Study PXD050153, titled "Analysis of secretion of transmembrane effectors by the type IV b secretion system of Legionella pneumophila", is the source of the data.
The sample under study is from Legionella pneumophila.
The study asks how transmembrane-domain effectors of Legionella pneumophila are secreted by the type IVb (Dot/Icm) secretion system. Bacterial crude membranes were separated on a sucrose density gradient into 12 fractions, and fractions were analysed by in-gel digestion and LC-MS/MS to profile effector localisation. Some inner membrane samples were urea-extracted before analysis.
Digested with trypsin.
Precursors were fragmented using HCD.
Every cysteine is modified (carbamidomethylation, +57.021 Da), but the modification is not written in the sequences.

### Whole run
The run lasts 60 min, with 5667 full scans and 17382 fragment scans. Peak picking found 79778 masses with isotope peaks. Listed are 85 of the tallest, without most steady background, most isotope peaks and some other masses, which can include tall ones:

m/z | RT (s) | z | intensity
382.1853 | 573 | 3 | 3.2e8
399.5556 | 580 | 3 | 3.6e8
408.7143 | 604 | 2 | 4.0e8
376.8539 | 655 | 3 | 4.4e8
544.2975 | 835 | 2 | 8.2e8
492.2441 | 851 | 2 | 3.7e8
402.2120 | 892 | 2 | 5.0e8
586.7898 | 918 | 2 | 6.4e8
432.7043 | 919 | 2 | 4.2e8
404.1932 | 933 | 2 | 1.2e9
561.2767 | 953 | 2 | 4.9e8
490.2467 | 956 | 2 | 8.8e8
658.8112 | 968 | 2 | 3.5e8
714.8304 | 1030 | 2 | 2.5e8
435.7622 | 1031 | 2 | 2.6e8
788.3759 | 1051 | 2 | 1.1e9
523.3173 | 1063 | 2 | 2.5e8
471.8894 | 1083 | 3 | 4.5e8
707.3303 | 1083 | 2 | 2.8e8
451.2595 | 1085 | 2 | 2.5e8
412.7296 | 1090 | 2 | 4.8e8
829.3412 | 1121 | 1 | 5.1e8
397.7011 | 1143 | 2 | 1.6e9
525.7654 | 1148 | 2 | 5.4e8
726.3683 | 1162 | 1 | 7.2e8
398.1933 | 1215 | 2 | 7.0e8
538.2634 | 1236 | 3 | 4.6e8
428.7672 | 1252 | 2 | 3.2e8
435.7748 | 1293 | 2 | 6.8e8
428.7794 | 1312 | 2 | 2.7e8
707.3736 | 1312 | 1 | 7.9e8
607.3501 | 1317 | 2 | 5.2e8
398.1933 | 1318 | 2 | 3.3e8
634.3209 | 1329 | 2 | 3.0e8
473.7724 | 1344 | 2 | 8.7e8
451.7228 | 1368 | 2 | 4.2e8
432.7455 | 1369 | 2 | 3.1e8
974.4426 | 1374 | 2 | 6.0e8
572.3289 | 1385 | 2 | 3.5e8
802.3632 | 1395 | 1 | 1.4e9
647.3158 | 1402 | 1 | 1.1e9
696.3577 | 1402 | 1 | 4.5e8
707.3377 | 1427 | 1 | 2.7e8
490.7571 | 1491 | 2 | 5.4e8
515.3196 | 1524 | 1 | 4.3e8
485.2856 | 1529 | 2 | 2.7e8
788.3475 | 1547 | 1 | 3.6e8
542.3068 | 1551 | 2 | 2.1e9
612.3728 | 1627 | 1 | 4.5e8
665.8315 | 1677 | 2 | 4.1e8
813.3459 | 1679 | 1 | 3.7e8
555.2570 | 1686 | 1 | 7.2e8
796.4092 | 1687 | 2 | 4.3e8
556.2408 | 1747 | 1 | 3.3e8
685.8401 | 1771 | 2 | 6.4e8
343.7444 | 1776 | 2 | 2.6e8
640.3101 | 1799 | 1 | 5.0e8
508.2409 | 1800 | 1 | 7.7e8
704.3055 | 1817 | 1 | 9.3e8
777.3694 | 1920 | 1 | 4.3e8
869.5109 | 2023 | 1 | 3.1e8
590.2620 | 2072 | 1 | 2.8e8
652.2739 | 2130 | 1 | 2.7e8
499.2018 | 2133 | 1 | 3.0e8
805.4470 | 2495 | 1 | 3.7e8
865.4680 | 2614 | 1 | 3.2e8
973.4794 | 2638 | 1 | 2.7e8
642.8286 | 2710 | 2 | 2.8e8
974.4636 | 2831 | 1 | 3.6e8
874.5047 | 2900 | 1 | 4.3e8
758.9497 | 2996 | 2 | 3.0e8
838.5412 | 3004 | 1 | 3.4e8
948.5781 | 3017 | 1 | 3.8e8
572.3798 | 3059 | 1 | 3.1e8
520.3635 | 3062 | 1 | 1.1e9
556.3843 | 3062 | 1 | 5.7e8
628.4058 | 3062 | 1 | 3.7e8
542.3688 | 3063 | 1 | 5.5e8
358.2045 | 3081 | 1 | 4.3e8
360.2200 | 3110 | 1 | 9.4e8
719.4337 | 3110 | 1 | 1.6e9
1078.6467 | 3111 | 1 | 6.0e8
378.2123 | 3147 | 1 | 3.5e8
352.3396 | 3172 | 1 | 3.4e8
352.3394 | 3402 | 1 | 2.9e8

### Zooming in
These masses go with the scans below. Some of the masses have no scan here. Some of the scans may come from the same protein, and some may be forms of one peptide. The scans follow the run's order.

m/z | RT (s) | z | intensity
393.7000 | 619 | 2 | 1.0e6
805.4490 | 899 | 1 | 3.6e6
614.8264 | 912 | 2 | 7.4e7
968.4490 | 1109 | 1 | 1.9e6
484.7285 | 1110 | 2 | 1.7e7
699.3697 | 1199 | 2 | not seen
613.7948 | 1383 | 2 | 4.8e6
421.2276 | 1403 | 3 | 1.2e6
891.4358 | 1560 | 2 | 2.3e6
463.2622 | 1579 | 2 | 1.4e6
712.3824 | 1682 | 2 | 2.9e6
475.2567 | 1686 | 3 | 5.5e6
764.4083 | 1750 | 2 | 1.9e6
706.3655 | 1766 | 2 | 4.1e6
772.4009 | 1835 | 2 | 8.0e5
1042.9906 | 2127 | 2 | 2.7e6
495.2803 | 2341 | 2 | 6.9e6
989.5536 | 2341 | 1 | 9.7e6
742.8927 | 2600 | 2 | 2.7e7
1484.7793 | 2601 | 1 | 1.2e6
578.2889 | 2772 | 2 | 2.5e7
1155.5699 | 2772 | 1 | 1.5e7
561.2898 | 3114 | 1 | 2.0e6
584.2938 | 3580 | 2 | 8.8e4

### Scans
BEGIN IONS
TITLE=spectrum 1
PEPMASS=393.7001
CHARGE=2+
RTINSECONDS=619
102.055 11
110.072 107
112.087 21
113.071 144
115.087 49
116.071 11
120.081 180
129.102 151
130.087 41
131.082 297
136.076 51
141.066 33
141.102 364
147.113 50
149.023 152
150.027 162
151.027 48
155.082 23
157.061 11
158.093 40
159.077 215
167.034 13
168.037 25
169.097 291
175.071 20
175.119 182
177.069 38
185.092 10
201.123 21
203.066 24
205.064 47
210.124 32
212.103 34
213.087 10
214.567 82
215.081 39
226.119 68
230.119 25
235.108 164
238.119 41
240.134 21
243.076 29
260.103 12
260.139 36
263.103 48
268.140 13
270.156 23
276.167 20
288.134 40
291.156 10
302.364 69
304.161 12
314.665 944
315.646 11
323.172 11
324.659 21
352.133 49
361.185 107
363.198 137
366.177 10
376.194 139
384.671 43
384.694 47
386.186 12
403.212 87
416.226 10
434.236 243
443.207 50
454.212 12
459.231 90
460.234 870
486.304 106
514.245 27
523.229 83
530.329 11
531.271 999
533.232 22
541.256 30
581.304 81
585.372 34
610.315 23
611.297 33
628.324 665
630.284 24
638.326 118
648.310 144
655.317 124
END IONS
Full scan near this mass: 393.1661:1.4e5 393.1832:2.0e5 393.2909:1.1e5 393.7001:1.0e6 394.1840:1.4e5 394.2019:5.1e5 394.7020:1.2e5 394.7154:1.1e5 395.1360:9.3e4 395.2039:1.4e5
Proposed peptides:
1) GTPAGPMR, 0.99
Explained peaks: [(112.09, "immonium R-NH3"), (131.08, "a2"), (141.07, "b2-H2O"), (141.10, "int. PA-CO"), (155.08, "int. GP"), (158.09, "y1-NH3"), (159.08, "b2"), (169.10, "int. PA"), (175.12, "y1"), (226.12, "int. PAG"), (238.12, "b3-H2O"), (314.67, "y6++"), (323.17, "int. PAGP"), (366.18, "b5-H2O"), (384.69, "p-H2O++"), (386.19, "y3-NH3"), (403.21, "y3"), (443.21, "y4-NH3"), (454.21, "int. PAGPM"), (460.23, "y4"), (514.25, "y5-NH3"), (531.27, "y5"), (611.30, "y6-NH3"), (628.32, "y6")]

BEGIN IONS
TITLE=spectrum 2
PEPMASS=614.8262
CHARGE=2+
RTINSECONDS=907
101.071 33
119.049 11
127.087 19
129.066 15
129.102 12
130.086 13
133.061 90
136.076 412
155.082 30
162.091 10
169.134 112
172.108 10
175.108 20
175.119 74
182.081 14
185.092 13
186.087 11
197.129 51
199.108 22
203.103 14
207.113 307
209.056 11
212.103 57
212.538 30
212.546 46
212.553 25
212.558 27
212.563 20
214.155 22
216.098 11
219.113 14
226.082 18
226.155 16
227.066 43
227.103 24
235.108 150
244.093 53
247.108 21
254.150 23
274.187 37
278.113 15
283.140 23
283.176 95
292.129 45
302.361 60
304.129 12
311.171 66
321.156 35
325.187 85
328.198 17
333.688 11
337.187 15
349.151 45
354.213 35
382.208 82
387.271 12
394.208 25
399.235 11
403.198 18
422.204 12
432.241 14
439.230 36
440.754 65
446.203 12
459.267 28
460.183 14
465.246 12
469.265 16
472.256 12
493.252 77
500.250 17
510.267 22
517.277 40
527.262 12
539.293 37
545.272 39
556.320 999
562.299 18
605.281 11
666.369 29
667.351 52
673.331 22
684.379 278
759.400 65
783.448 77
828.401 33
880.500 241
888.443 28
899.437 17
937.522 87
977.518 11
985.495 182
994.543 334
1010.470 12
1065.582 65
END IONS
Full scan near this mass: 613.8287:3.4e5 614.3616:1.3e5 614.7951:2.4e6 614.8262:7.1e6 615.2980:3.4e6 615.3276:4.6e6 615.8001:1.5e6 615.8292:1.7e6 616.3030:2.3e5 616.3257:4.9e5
Proposed peptides:
1) YAGGPVQPGQVR, 0.99
Explained peaks: [(101.07, "immonium Q"), (127.09, "int. GP-CO"), (129.07, "int. AG"), (136.08, "immonium Y"), (155.08, "int. GP"), (169.13, "int. PV-CO"), (175.12, "y1"), (186.09, "int. GQ"), (197.13, "int. PV"), (207.11, "a2"), (212.10, "int. GGP"), (235.11, "b2"), (254.15, "int. GPV"), (274.19, "y2"), (283.14, "int. QPG"), (292.13, "b3"), (311.17, "int. GGPV"), (321.16, "a4"), (325.19, "int. PVQ"), (349.15, "b4"), (382.21, "int. GPVQ"), (432.24, "y8-NH3++"), (440.75, "y8++"), (446.20, "b5"), (459.27, "y4"), (469.27, "y9++"), (517.28, "a6"), (527.26, "b6-H2O"), (539.29, "y5-NH3"), (545.27, "b6"), (556.32, "y5"), (667.35, "y6-NH3"), (673.33, "b7"), (684.38, "y6"), (783.45, "y7"), (880.50, "y8"), (937.52, "y9"), (977.52, "y10-NH3"), (994.54, "y10"), (1065.58, "y11")]

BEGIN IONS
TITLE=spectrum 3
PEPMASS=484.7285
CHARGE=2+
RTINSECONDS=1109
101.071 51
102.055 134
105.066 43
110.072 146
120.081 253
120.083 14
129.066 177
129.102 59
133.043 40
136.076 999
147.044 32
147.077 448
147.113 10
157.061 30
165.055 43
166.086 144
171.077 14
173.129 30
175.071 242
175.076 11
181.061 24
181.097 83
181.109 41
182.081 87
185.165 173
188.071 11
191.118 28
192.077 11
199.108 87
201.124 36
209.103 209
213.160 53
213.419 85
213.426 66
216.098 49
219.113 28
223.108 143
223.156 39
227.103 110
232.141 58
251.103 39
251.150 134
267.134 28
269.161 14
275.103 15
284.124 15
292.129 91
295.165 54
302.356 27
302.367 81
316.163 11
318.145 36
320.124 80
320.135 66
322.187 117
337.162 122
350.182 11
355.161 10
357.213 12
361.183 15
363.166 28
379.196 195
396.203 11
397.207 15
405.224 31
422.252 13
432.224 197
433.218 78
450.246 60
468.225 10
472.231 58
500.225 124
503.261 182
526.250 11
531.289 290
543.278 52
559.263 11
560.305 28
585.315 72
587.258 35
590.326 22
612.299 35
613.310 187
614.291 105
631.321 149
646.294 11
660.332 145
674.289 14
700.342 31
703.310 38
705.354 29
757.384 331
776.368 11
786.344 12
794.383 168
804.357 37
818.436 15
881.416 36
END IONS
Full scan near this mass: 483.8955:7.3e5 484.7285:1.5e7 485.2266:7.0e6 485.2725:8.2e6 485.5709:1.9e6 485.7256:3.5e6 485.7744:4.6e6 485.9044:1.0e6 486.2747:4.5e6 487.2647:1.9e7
Proposed peptides:
1) SSYQAHLY, 0.99
Explained peaks: [(101.07, "immonium Q"), (110.07, "immonium H"), (136.08, "immonium Y"), (147.08, "a2"), (157.06, "b2-H2O"), (175.07, "b2"), (182.08, "y1"), (295.17, "y2"), (316.16, "y5++"), (320.12, "b3-H2O"), (322.19, "int. AHL"), (337.16, "int. QAH"), (363.17, "int. YQA"), (432.22, "y3"), (450.25, "int. QAHL"), (500.23, "int. YQAH"), (503.26, "y4"), (614.29, "y5-NH3"), (631.32, "y5"), (646.29, "a6"), (674.29, "b6"), (794.38, "y6"), (881.42, "y7")]

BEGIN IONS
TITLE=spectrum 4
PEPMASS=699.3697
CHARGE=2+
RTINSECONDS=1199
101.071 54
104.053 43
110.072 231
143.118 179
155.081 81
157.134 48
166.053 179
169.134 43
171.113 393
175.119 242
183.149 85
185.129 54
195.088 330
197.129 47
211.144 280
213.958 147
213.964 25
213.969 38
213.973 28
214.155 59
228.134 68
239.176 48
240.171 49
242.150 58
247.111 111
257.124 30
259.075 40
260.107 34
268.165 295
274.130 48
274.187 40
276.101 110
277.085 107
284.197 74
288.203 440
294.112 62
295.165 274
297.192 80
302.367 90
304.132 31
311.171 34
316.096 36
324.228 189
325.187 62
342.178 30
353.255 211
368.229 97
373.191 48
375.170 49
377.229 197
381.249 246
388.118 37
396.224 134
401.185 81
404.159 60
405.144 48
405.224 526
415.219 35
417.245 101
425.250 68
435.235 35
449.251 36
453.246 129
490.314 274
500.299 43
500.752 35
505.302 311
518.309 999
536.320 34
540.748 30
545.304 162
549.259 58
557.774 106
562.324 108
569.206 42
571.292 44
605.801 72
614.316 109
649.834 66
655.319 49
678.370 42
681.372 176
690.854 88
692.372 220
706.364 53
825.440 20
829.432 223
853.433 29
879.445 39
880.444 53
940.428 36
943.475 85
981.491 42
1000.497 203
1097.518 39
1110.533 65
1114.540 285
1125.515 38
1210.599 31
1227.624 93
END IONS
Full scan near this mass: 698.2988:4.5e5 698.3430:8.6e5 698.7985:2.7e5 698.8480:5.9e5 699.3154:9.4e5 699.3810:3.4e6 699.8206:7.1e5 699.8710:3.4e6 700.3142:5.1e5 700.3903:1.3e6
Proposed peptides:
1) VALNGNHFQEIR, 0.99
Explained peaks: [(101.07, "immonium Q"), (110.07, "immonium H"), (143.12, "a2"), (171.11, "b2"), (175.12, "y1"), (284.20, "b3"), (288.20, "y2"), (415.22, "y6++"), (417.25, "y3"), (500.75, "y8++"), (545.30, "y4"), (549.26, "y9-NH3++"), (557.77, "y9++"), (605.80, "y10-NH3++"), (614.32, "y10++"), (649.83, "y11++"), (678.37, "a7"), (690.85, "p-NH3++"), (692.37, "y5"), (706.36, "b7"), (825.44, "a8"), (829.43, "y6"), (853.43, "b8"), (943.48, "y7"), (981.49, "b9"), (1000.50, "y8"), (1097.52, "y9-NH3"), (1110.53, "b10"), (1114.54, "y9"), (1210.60, "y10-NH3"), (1227.62, "y10")]

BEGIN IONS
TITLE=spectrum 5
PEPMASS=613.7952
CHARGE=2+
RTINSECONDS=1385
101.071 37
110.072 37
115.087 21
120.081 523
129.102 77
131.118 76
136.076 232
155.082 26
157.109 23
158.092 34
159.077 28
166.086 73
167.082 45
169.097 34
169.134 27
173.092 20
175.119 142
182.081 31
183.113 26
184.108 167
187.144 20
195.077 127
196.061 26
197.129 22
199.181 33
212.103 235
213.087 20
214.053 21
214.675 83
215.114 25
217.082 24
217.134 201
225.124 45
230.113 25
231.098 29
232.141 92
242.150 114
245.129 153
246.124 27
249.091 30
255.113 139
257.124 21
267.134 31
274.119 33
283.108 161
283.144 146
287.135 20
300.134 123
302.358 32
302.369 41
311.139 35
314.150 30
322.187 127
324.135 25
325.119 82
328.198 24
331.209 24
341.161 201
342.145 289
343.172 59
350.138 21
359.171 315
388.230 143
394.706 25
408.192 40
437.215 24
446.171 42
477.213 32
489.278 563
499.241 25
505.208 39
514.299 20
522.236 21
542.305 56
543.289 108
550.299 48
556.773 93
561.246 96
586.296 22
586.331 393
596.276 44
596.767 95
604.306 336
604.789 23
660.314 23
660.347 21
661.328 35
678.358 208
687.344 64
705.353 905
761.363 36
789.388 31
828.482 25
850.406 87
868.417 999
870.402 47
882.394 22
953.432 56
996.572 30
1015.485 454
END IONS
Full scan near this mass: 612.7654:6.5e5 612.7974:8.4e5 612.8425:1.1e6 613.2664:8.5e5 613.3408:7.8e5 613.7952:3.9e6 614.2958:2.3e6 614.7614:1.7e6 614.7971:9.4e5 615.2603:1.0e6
Proposed peptides:
1) NPFYTDTGVGR, 0.99
Explained peaks: [(120.08, "immonium F"), (136.08, "immonium Y"), (157.11, "y1-H2O"), (158.09, "y1-NH3"), (159.08, "int. TG"), (175.12, "y1"), (184.11, "a2"), (195.08, "b2-NH3"), (212.10, "b2"), (215.11, "y2-NH3"), (217.08, "int. TD"), (217.13, "int. PF-CO"), (232.14, "y2"), (245.13, "int. PF"), (283.14, "int. FY-CO"), (311.14, "int. FY"), (331.21, "y3"), (341.16, "b3-H2O"), (342.15, "b3-NH3"), (359.17, "b3"), (388.23, "y4"), (408.19, "int. PFY"), (489.28, "y5"), (499.24, "y9-H2O++"), (505.21, "b4-NH3"), (522.24, "b4"), (556.77, "y10++"), (586.30, "y6-H2O"), (604.31, "y6"), (604.79, "p-H2O++"), (687.34, "y7-H2O"), (705.35, "y7"), (850.41, "y8-H2O"), (868.42, "y8"), (1015.49, "y9")]

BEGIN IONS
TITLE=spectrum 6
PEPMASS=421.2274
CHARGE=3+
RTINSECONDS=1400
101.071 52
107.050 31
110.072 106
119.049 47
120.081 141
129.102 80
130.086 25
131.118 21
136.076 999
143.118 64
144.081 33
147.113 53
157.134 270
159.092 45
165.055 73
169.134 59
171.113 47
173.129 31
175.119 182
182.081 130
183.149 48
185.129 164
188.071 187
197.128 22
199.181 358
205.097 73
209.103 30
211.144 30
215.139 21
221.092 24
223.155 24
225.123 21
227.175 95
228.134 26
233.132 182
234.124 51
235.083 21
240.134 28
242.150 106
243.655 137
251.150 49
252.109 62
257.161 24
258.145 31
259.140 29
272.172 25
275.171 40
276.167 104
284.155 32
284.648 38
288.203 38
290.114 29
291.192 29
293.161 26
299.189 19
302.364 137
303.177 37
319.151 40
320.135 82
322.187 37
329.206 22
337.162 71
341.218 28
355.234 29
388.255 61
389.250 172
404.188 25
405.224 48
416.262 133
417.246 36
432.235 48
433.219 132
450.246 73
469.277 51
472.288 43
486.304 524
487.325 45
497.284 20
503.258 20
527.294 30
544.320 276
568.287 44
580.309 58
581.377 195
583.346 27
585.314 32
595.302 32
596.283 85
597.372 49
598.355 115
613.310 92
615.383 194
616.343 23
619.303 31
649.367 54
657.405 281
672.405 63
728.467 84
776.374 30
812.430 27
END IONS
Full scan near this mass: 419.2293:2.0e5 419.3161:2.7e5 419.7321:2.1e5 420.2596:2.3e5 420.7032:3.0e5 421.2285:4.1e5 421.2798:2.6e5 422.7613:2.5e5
Proposed peptides:
1) QAHLYYPLTR, 0.99
Explained peaks: [(101.07, "a1"), (110.07, "immonium H"), (136.08, "immonium Y"), (175.12, "y1"), (243.66, "y4++"), (259.14, "y2-NH3"), (276.17, "y2"), (319.15, "b3-H2O"), (320.14, "b3-NH3"), (322.19, "int. AHL"), (337.16, "b3"), (389.25, "y3"), (432.24, "b4-H2O"), (433.22, "b4-NH3"), (450.25, "b4"), (469.28, "y4-NH3"), (486.30, "y4"), (585.31, "a5"), (595.30, "b5-H2O"), (596.28, "b5-NH3"), (613.31, "b5"), (649.37, "y5"), (776.37, "b6"), (812.43, "y6")]

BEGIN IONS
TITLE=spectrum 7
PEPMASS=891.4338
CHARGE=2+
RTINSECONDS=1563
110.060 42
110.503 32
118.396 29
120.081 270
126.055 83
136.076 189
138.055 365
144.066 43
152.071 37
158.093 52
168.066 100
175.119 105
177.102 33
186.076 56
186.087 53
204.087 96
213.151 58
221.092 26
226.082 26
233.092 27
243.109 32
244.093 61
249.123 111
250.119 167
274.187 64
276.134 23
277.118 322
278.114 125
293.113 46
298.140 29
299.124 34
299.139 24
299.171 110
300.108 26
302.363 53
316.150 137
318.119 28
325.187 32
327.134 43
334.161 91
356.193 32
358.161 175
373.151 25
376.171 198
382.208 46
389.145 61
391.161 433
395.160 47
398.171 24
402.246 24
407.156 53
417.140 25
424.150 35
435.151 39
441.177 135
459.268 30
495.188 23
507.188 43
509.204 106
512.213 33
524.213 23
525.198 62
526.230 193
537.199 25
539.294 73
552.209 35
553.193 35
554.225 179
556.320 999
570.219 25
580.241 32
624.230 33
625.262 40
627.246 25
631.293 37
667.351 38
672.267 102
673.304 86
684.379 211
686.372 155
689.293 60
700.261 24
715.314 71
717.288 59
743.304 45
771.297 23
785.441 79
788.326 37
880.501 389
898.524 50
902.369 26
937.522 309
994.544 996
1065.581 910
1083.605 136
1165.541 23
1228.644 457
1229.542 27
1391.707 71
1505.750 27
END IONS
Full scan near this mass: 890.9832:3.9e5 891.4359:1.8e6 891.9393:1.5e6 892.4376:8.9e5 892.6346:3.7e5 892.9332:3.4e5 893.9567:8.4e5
Against scan 2, the neutral mass is about 553.22 Da heavier. Shared peaks include scan 2's y2, y4, y5, y6, y8, y9, y10 and y11. Shifted by that mass: scan 2's b2 to 788.33 (b6 here), b4 to 902.37 (b8 here).
Proposed peptides:
1) FENYYAGGPVQPGQVR, 0.99
Explained peaks: [(120.08, "immonium F"), (136.08, "immonium Y"), (158.09, "y1-NH3"), (175.12, "y1"), (186.09, "int. GQ"), (226.08, "int. EN-H2O"), (244.09, "int. EN"), (249.12, "a2"), (250.12, "int. NY-CO"), (274.19, "y2"), (277.12, "b2"), (278.11, "int. NY"), (299.14, "int. YY-CO"), (325.19, "int. PVQ"), (327.13, "int. YY"), (373.15, "b3-H2O"), (382.21, "int. GPVQ"), (389.15, "int. ENY-H2O"), (391.16, "b3"), (398.17, "int. YYA"), (402.25, "y3"), (407.16, "int. ENY"), (441.18, "int. NYY"), (459.27, "y4"), (512.21, "int. NYYA"), (526.23, "a4"), (537.20, "b4-NH3"), (539.29, "y5-NH3"), (554.23, "b4"), (556.32, "y5"), (570.22, "int. ENYY"), (667.35, "y6-NH3"), (684.38, "y6"), (689.29, "a5"), (700.26, "b5-NH3"), (717.29, "b5"), (771.30, "b6-NH3"), (788.33, "b6"), (880.50, "y8"), (902.37, "b8"), (937.52, "y9"), (994.54, "y10"), (1065.58, "y11"), (1228.64, "y12"), (1391.71, "y13"), (1505.75, "y14")]

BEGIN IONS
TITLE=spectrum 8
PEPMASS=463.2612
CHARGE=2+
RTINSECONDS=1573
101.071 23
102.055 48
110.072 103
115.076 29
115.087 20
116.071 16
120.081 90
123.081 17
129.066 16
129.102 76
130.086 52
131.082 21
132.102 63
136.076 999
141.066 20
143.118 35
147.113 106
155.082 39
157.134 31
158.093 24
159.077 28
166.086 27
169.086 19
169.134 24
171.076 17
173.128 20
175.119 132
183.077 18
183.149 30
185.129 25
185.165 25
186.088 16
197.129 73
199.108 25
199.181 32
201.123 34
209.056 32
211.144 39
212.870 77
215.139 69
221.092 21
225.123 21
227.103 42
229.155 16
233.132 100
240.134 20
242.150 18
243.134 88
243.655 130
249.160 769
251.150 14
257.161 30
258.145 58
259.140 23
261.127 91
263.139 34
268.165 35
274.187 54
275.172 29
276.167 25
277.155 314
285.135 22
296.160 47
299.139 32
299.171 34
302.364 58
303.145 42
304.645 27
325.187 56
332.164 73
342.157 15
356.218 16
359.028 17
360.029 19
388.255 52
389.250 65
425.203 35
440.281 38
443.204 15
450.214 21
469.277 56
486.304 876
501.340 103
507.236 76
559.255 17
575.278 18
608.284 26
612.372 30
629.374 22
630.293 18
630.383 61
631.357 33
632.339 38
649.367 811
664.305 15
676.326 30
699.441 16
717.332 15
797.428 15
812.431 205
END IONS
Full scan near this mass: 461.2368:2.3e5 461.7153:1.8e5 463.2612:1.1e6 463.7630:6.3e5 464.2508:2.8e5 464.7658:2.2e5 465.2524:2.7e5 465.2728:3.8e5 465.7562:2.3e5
Against scan 6, the neutral mass is about 336.15 Da lighter. The peaks in common include that scan's y1, y2, y3, y4, y4++, y5 and y6. Moved by the same mass: that scan's b5 to 277.16 (b2 here).
Proposed peptides:
1) LYYPLTR, 0.99
Explained peaks: [(136.08, "immonium Y"), (158.09, "y1-NH3"), (175.12, "y1"), (183.15, "int. PL-CO"), (197.13, "int. LT-H2O"), (211.14, "int. PL"), (215.14, "int. LT"), (243.66, "y4++"), (249.16, "a2"), (276.17, "y2"), (277.16, "b2"), (325.19, "y5++"), (389.25, "y3"), (469.28, "y4-NH3"), (486.30, "y4"), (631.36, "y5-H2O"), (632.34, "b5-H2O"), (649.37, "y5"), (812.43, "y6")]

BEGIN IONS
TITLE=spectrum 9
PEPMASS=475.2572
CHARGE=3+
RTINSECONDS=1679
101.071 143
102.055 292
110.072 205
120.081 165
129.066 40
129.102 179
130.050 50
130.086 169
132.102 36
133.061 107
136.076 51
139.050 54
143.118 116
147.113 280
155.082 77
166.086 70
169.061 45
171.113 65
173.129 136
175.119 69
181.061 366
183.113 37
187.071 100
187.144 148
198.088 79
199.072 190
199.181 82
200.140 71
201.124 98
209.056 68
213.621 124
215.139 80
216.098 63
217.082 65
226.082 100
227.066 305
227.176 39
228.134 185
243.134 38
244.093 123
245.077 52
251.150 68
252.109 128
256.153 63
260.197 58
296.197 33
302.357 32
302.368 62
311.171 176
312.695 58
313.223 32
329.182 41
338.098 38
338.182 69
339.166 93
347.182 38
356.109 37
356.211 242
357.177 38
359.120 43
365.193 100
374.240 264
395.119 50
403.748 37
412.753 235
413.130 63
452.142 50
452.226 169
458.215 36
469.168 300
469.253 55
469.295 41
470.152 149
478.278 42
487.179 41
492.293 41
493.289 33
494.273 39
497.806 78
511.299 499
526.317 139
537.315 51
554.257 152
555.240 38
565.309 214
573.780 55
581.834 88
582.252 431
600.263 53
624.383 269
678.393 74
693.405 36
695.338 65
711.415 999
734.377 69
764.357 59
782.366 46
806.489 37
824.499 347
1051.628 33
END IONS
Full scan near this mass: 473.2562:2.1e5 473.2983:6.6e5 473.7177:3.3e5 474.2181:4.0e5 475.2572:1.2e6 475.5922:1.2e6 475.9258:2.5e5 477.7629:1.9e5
Proposed peptides:
1) QDEGGLLSLHNIK, 0.99
Explained peaks: [(101.07, "a1"), (102.06, "immonium E"), (110.07, "immonium H"), (129.10, "y1-H2O"), (130.09, "y1-NH3"), (143.12, "int. GL-CO"), (147.11, "y1"), (169.06, "int. EG-H2O"), (171.11, "int. GL"), (173.13, "int. LS-CO"), (183.11, "int. LS-H2O"), (187.07, "int. EG"), (199.18, "int. LL-CO"), (200.14, "int. NI-CO"), (201.12, "int. LS"), (216.10, "a2"), (217.08, "int. DE-CO"), (226.08, "b2-H2O"), (227.07, "b2-NH3"), (227.18, "int. LL"), (228.13, "int. NI"), (244.09, "b2"), (245.08, "int. DE"), (251.15, "int. LH"), (252.11, "int. HN"), (256.15, "y4++"), (260.20, "y2"), (312.70, "y5++"), (338.18, "int. SLH"), (356.11, "b3-NH3"), (356.21, "y6++"), (357.18, "int. EGGL"), (359.12, "int. DEGG"), (365.19, "int. LHN"), (374.24, "y3"), (403.75, "y7-H2O++"), (412.75, "y7++"), (413.13, "b4-NH3"), (452.23, "int. SLHN"), (469.17, "b5-H2O"), (469.25, "p-H2O+++"), (469.30, "y8++"), (470.15, "b5-NH3"), (478.28, "int. LHNI"), (487.18, "b5"), (493.29, "y4-H2O"), (494.27, "y4-NH3"), (497.81, "y9++"), (511.30, "y4"), (526.32, "y10++"), (573.78, "b11-H2O++"), (581.83, "y11-H2O++"), (582.25, "b6-H2O"), (600.26, "b6"), (624.38, "y5"), (693.41, "y6-H2O"), (695.34, "b7-H2O"), (711.42, "y6"), (782.37, "b8-H2O"), (806.49, "y7-H2O"), (824.50, "y7"), (1051.63, "y10")]

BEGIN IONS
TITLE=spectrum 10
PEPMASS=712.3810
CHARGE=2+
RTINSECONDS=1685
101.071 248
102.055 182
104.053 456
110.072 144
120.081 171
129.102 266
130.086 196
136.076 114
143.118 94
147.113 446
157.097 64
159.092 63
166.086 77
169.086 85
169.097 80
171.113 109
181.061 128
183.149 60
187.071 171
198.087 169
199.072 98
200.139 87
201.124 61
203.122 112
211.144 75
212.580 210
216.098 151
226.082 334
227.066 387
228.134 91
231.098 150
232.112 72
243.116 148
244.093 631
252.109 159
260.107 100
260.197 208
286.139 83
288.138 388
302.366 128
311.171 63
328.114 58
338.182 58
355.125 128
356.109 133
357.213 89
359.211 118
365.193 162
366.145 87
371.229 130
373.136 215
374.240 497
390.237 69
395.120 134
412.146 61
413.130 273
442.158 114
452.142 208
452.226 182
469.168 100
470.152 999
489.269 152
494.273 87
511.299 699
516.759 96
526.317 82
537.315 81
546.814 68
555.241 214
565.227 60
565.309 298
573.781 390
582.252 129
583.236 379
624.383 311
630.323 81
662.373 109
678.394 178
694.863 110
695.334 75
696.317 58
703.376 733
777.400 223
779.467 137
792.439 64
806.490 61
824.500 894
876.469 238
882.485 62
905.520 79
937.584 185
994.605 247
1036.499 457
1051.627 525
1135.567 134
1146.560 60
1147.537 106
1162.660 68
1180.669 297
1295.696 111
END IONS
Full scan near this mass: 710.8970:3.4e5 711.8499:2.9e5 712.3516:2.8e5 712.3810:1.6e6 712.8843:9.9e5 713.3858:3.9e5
Same neutral mass as scan 9, at another charge and at about the same time. Shared peaks include that scan's y1, y2, y3, y4, y5, y7, y10 and y10++.
Proposed peptides:
1) QDEGGLLSLHNIK, 0.99
Explained peaks: [(101.07, "a1"), (102.06, "immonium E"), (110.07, "immonium H"), (129.10, "y1-H2O"), (130.09, "y1-NH3"), (143.12, "int. GL-CO"), (147.11, "y1"), (171.11, "int. GL"), (187.07, "int. EG"), (200.14, "int. NI-CO"), (201.12, "int. LS"), (216.10, "a2"), (226.08, "b2-H2O"), (227.07, "b2-NH3"), (228.13, "int. NI"), (244.09, "b2"), (252.11, "int. HN"), (260.20, "y2"), (338.18, "int. SLH"), (355.13, "b3-H2O"), (356.11, "b3-NH3"), (357.21, "y3-NH3"), (365.19, "int. LHN"), (371.23, "int. GLLS"), (373.14, "b3"), (374.24, "y3"), (412.15, "b4-H2O"), (413.13, "b4-NH3"), (452.23, "int. SLHN"), (469.17, "b5-H2O"), (470.15, "b5-NH3"), (494.27, "y4-NH3"), (511.30, "y4"), (516.76, "b10-H2O++"), (526.32, "y10++"), (573.78, "b11-H2O++"), (582.25, "b6-H2O"), (583.24, "b6-NH3"), (624.38, "y5"), (630.32, "b12-H2O++"), (695.33, "b7-H2O"), (696.32, "b7-NH3"), (703.38, "p-H2O++"), (806.49, "y7-H2O"), (824.50, "y7"), (937.58, "y8"), (994.61, "y9"), (1051.63, "y10"), (1146.56, "b11-H2O"), (1147.54, "b11-NH3"), (1162.66, "y11-H2O"), (1180.67, "y11"), (1295.70, "y12")]

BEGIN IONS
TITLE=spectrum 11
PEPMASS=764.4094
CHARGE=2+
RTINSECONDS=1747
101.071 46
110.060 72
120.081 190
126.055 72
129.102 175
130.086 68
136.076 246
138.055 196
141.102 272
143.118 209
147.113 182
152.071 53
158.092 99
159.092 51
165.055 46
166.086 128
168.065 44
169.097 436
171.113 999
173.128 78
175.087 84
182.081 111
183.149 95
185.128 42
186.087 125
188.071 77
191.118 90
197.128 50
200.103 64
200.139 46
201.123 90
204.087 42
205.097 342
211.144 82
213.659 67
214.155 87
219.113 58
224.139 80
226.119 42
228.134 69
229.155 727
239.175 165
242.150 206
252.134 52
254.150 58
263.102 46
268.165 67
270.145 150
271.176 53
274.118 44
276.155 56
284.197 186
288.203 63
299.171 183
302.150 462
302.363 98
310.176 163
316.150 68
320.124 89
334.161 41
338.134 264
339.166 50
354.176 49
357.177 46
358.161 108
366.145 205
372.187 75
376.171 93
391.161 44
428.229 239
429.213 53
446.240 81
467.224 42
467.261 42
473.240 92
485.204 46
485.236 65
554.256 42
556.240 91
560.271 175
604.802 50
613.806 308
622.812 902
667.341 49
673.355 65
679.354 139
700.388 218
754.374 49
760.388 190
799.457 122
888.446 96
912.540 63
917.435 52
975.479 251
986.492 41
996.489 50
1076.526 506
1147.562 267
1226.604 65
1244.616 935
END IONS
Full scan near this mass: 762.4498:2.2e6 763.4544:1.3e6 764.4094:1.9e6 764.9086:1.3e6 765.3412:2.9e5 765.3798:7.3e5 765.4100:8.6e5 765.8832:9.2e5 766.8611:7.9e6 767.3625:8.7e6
Proposed peptides:
1) VALPATSQSLSYYK, 0.99
Explained peaks: [(101.07, "immonium Q"), (129.10, "y1-H2O"), (130.09, "y1-NH3"), (136.08, "immonium Y"), (141.10, "int. PA-CO"), (143.12, "a2"), (147.11, "y1"), (169.10, "int. PA"), (171.11, "b2"), (173.13, "int. SL-CO"), (183.15, "int. LP-CO"), (185.13, "int. AL"), (201.12, "int. SL"), (211.14, "int. LP"), (252.13, "int. PAT-H2O"), (270.15, "int. PAT"), (284.20, "b3"), (310.18, "y2"), (357.18, "int. PATS"), (473.24, "y3"), (485.24, "int. PATSQ"), (560.27, "y4"), (613.81, "y11-H2O++"), (622.81, "y11++"), (673.36, "y5"), (679.35, "y12++"), (760.39, "y6"), (888.45, "y7"), (975.48, "y8"), (1076.53, "y9"), (1147.56, "y10"), (1226.60, "y11-H2O"), (1244.62, "y11")]

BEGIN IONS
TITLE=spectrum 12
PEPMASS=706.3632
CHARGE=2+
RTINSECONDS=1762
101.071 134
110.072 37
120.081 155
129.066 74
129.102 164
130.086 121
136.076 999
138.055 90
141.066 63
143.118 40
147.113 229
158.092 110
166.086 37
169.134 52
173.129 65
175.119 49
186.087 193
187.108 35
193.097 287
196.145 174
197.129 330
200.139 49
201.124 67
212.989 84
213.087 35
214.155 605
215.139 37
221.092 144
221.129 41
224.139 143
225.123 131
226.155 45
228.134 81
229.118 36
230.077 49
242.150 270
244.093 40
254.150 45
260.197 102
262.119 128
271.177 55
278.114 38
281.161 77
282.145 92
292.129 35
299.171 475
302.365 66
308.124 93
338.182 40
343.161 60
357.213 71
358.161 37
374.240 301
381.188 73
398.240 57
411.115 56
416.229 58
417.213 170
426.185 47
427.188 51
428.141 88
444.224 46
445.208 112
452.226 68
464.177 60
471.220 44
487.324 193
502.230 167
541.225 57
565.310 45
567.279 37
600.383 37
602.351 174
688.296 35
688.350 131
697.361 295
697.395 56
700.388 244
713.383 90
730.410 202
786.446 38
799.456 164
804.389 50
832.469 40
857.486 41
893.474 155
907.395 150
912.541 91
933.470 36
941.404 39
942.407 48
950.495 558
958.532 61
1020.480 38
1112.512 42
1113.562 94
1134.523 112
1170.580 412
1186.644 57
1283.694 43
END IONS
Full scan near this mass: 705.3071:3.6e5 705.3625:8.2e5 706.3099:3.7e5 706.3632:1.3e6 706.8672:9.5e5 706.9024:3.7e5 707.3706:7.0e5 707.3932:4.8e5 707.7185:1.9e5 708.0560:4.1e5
Proposed peptides:
1) QLGYGYQDINIK, 0.99
Explained peaks: [(101.07, "a1"), (129.10, "y1-H2O"), (130.09, "y1-NH3"), (136.08, "immonium Y"), (147.11, "y1"), (193.10, "int. GY-CO"), (200.14, "int. IN-CO"), (201.12, "int. DI-CO"), (214.16, "a2"), (221.09, "int. GY"), (224.14, "b2-H2O"), (225.12, "b2-NH3"), (228.13, "int. IN"), (229.12, "int. DI"), (242.15, "b2"), (244.09, "int. QD"), (260.20, "y2"), (271.18, "a3"), (278.11, "int. GYG"), (281.16, "b3-H2O"), (282.15, "b3-NH3"), (292.13, "int. YQ"), (299.17, "b3"), (343.16, "int. DIN"), (357.21, "y3-NH3"), (374.24, "y3"), (444.22, "b4-H2O"), (445.21, "b4-NH3"), (464.18, "int. GYQD"), (471.22, "int. QDIN"), (487.32, "y4"), (502.23, "b5-NH3"), (602.35, "y5"), (697.36, "p-H2O++"), (713.38, "y6-NH3"), (730.41, "y6"), (893.47, "y7"), (907.40, "b8-H2O"), (933.47, "y8-NH3"), (950.50, "y8"), (1020.48, "b9-H2O"), (1113.56, "y9"), (1134.52, "b10-H2O"), (1170.58, "y10")]

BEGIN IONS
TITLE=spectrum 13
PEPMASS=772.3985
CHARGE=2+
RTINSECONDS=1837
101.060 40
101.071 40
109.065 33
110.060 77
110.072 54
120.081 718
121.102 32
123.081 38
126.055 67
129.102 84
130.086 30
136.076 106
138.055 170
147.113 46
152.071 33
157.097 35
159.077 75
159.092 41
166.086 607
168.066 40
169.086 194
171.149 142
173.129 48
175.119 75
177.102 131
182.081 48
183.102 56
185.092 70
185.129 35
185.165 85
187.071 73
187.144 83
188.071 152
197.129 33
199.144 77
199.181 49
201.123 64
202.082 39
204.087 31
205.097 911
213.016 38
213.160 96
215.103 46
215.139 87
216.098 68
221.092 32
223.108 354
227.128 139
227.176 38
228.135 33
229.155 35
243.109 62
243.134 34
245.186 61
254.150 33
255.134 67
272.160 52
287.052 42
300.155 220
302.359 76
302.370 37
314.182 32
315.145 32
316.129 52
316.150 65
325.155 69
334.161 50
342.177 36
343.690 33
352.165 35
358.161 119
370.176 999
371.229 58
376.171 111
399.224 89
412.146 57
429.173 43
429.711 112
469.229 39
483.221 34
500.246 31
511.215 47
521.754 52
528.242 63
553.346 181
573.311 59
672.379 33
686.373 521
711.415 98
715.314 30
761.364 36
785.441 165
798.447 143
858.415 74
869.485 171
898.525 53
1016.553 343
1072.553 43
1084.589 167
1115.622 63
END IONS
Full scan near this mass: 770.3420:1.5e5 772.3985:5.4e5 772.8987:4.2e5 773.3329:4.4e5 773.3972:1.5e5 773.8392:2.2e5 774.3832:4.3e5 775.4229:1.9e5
Proposed peptides:
1) ADAGNVFASGTPPALR, 0.99
Explained peaks: [(120.08, "immonium F"), (159.08, "a2"), (175.12, "y1"), (187.07, "b2"), (412.15, "b5-NH3"), (429.17, "b5"), (500.25, "a6"), (511.22, "b6-NH3"), (528.24, "b6"), (553.35, "y5"), (711.42, "y7"), (798.45, "y8"), (869.49, "y9"), (1016.55, "y10"), (1115.62, "y11")]

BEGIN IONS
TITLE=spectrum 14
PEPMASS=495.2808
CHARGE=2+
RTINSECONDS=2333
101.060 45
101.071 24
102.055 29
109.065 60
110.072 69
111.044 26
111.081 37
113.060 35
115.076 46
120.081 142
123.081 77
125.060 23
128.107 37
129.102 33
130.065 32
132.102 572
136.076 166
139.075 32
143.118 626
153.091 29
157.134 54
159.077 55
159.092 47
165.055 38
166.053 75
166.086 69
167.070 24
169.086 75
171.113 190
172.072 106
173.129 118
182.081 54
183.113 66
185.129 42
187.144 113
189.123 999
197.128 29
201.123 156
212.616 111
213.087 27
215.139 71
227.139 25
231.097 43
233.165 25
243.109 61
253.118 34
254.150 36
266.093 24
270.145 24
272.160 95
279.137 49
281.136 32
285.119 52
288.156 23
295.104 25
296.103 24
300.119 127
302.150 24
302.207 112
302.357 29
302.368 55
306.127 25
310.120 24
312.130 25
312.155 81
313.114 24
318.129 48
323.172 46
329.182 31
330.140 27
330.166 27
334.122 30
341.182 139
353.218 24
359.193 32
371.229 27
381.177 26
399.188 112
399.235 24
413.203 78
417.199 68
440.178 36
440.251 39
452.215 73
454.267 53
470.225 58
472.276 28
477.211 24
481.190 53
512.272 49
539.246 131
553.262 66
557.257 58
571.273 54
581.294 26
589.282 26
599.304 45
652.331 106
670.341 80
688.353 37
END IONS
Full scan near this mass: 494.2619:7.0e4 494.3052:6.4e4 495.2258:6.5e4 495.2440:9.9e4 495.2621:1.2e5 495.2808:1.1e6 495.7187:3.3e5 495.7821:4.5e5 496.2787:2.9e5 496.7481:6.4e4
Proposed peptides:
1) VTESISAIGL, 0.99
Explained peaks: [(102.06, "immonium E"), (132.10, "y1"), (171.11, "y2-H2O"), (173.13, "a2"), (183.11, "b2-H2O"), (189.12, "y2"), (201.12, "b2"), (254.15, "int. ISA-H2O"), (270.15, "int. SIS-H2O"), (272.16, "int. ISA"), (288.16, "int. SIS"), (300.12, "int. TES-H2O"), (302.21, "y3"), (312.16, "b3-H2O"), (318.13, "int. TES"), (329.18, "int. SAIG"), (330.17, "b3"), (359.19, "int. SISA"), (399.19, "b4-H2O"), (417.20, "b4"), (512.27, "b5-H2O"), (599.30, "b6-H2O"), (670.34, "b7-H2O"), (688.35, "b7")]

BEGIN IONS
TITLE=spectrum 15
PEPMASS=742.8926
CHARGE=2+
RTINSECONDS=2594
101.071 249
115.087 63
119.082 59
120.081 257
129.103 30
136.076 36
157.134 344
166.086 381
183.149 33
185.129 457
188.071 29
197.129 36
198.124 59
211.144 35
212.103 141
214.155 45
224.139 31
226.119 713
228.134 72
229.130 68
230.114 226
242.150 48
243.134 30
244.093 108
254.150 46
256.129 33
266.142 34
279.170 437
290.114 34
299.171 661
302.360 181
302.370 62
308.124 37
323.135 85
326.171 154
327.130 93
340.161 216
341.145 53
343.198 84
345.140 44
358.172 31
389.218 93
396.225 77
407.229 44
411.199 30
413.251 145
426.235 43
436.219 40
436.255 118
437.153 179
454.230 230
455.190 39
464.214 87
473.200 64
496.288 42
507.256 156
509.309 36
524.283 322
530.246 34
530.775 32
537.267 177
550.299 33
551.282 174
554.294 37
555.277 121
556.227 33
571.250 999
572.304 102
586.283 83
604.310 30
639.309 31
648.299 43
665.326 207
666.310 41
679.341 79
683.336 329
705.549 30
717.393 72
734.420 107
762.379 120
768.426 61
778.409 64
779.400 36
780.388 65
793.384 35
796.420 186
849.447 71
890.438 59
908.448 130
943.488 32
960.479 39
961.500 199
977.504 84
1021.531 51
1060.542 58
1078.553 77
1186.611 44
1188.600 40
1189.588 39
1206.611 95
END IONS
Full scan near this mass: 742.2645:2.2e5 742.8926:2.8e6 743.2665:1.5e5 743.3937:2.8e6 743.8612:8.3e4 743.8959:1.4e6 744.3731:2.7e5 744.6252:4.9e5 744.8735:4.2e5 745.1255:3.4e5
Proposed peptides:
1) ALNPQPLDQTQLF, 0.99
Explained peaks: [(101.07, "immonium Q"), (120.08, "immonium F"), (157.13, "a2"), (166.09, "y1"), (185.13, "b2"), (279.17, "y2"), (299.17, "b3"), (326.17, "int. PLD"), (327.13, "int. DQT-H2O"), (340.16, "int. NPQ"), (343.20, "int. TQL"), (345.14, "int. DQT"), (358.17, "int. QTQ"), (389.22, "y3-H2O"), (396.23, "b4"), (407.23, "y3"), (436.26, "int. PQPL"), (454.23, "int. QPLD"), (473.20, "int. DQTQ"), (496.29, "a5"), (507.26, "b5-NH3"), (524.28, "b5"), (551.28, "int. PQPLD"), (555.28, "int. PLDQT"), (604.31, "b6-NH3"), (679.34, "int. PQPLDQ"), (683.34, "int. PLDQTQ"), (717.39, "b7-NH3"), (734.42, "b7"), (849.45, "b8"), (943.49, "y8-H2O"), (960.48, "b9-NH3"), (961.50, "y8"), (977.50, "b9"), (1060.54, "b10-H2O"), (1078.55, "b10"), (1186.61, "y10"), (1188.60, "b11-H2O"), (1189.59, "b11-NH3"), (1206.61, "b11")]

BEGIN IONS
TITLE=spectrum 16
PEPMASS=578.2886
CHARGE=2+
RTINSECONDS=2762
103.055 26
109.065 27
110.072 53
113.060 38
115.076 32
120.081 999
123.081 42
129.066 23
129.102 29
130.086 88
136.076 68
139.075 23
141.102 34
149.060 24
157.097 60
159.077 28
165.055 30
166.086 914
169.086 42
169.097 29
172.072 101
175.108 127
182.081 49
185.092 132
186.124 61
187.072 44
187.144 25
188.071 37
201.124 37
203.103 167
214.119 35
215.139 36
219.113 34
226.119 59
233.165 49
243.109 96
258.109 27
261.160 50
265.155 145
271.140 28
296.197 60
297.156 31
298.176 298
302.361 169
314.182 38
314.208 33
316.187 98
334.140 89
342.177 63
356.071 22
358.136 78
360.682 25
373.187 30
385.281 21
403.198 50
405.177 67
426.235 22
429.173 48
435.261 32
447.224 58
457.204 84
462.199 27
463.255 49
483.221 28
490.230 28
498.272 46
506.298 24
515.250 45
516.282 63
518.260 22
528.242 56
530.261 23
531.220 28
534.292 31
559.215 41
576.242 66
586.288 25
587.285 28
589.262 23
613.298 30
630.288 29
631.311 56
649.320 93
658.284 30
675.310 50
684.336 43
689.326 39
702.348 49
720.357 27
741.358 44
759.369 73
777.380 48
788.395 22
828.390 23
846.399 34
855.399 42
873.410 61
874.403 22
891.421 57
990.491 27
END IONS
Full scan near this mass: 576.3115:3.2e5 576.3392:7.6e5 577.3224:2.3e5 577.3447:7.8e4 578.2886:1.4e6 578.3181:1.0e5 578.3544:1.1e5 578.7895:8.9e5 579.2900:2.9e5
Proposed peptides:
1) TTIFADAGNVF, 0.99
Explained peaks: [(120.08, "immonium F"), (129.07, "int. AG"), (159.08, "int. AD-CO"), (166.09, "y1"), (172.07, "int. GN"), (175.11, "a2"), (185.09, "b2-H2O"), (186.12, "int. NV-CO"), (187.07, "int. AD"), (187.14, "int. TI-CO"), (203.10, "b2"), (214.12, "int. NV"), (215.14, "int. TI"), (219.11, "int. FA"), (233.17, "int. IF-CO"), (243.11, "int. AGN"), (258.11, "int. ADA"), (261.16, "int. IF"), (265.16, "y2"), (271.14, "int. GNV"), (298.18, "b3-H2O"), (316.19, "b3"), (334.14, "int. FAD"), (342.18, "int. AGNV"), (358.14, "int. DAGN"), (405.18, "int. FADA"), (435.26, "a4"), (447.22, "int. IFAD"), (463.26, "b4"), (490.23, "y5-NH3"), (506.30, "a5"), (516.28, "b5-H2O"), (534.29, "b5"), (631.31, "b6-H2O"), (649.32, "b6"), (675.31, "y7-H2O"), (702.35, "b7-H2O"), (720.36, "b7"), (759.37, "b8-H2O"), (777.38, "b8"), (873.41, "b9-H2O"), (874.40, "b9-NH3"), (891.42, "b9"), (990.49, "b10")]

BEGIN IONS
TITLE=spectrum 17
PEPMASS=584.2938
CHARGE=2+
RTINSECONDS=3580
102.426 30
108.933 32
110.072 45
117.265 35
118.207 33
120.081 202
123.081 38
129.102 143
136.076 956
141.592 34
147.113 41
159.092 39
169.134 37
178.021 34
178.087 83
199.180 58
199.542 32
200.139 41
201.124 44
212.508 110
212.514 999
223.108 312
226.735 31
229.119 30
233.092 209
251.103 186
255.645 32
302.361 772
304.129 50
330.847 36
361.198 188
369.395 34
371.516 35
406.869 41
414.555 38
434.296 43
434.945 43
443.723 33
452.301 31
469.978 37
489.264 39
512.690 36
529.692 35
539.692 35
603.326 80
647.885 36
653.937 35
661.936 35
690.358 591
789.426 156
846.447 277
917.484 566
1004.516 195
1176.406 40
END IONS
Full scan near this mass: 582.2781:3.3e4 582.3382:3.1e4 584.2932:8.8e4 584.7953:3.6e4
Proposed peptides:
1) YSAGVSLEWR, 0.99
Explained peaks: [(136.08, "immonium Y"), (159.09, "immonium W"), (201.12, "int. SL"), (223.11, "a2"), (233.09, "b2-H2O"), (251.10, "b2"), (304.13, "b3-H2O"), (361.20, "y2"), (603.33, "y4"), (690.36, "y5"), (789.43, "y6"), (846.45, "y7"), (917.48, "y8"), (1004.52, "y9")]

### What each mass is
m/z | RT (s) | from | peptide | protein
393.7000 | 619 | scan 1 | GTPAGPMR | bamA
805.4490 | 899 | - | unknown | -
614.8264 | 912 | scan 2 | YAGGPVQPGQVR | bamA
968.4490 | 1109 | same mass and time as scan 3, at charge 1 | SSYQAHLY | bamA
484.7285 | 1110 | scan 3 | SSYQAHLY | bamA
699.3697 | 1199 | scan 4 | VALNGNHFQEIR | bamA
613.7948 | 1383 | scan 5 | NPFYTDTGVGR | bamA
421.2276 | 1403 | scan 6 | QAHLYYPLTR | bamA
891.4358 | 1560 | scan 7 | FENYYAGGPVQPGQVR | bamA
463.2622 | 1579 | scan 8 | LYYPLTR | bamA
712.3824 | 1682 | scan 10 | QDEGGLLSLHNIK | bamA
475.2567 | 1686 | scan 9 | QDEGGLLSLHNIK | bamA
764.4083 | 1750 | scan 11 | VALPATSQSLSYYK | bamA
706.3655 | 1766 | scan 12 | QLGYGYQDINIK | bamA
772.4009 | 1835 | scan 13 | ADAGNVFASGTPPALR | bamA
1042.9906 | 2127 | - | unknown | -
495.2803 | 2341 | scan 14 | VTESISAIGL | bamA
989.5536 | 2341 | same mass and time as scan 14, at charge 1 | VTESISAIGL | bamA
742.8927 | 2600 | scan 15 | ALNPQPLDQTQLF | bamA
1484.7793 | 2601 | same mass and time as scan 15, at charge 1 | ALNPQPLDQTQLF | bamA
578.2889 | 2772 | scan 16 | TTIFADAGNVF | bamA
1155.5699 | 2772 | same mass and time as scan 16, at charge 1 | TTIFADAGNVF | bamA
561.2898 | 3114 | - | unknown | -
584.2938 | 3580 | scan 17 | YSAGVSLEWR | bamA

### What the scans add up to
- Scans 1, 2, 3, 4, 5, 6, 7, 8, 9, 10, 11, 12, 13, 14, 15, 16 and 17: 16 peptides of Outer membrane protein assembly factor BamA (bamA, Q5ZY66). These scans cover residues 323-332, 393-405, 496-506, 547-558, 570-581, 609-635, 659-674, 716-753 and 766-778 of its 786 residues.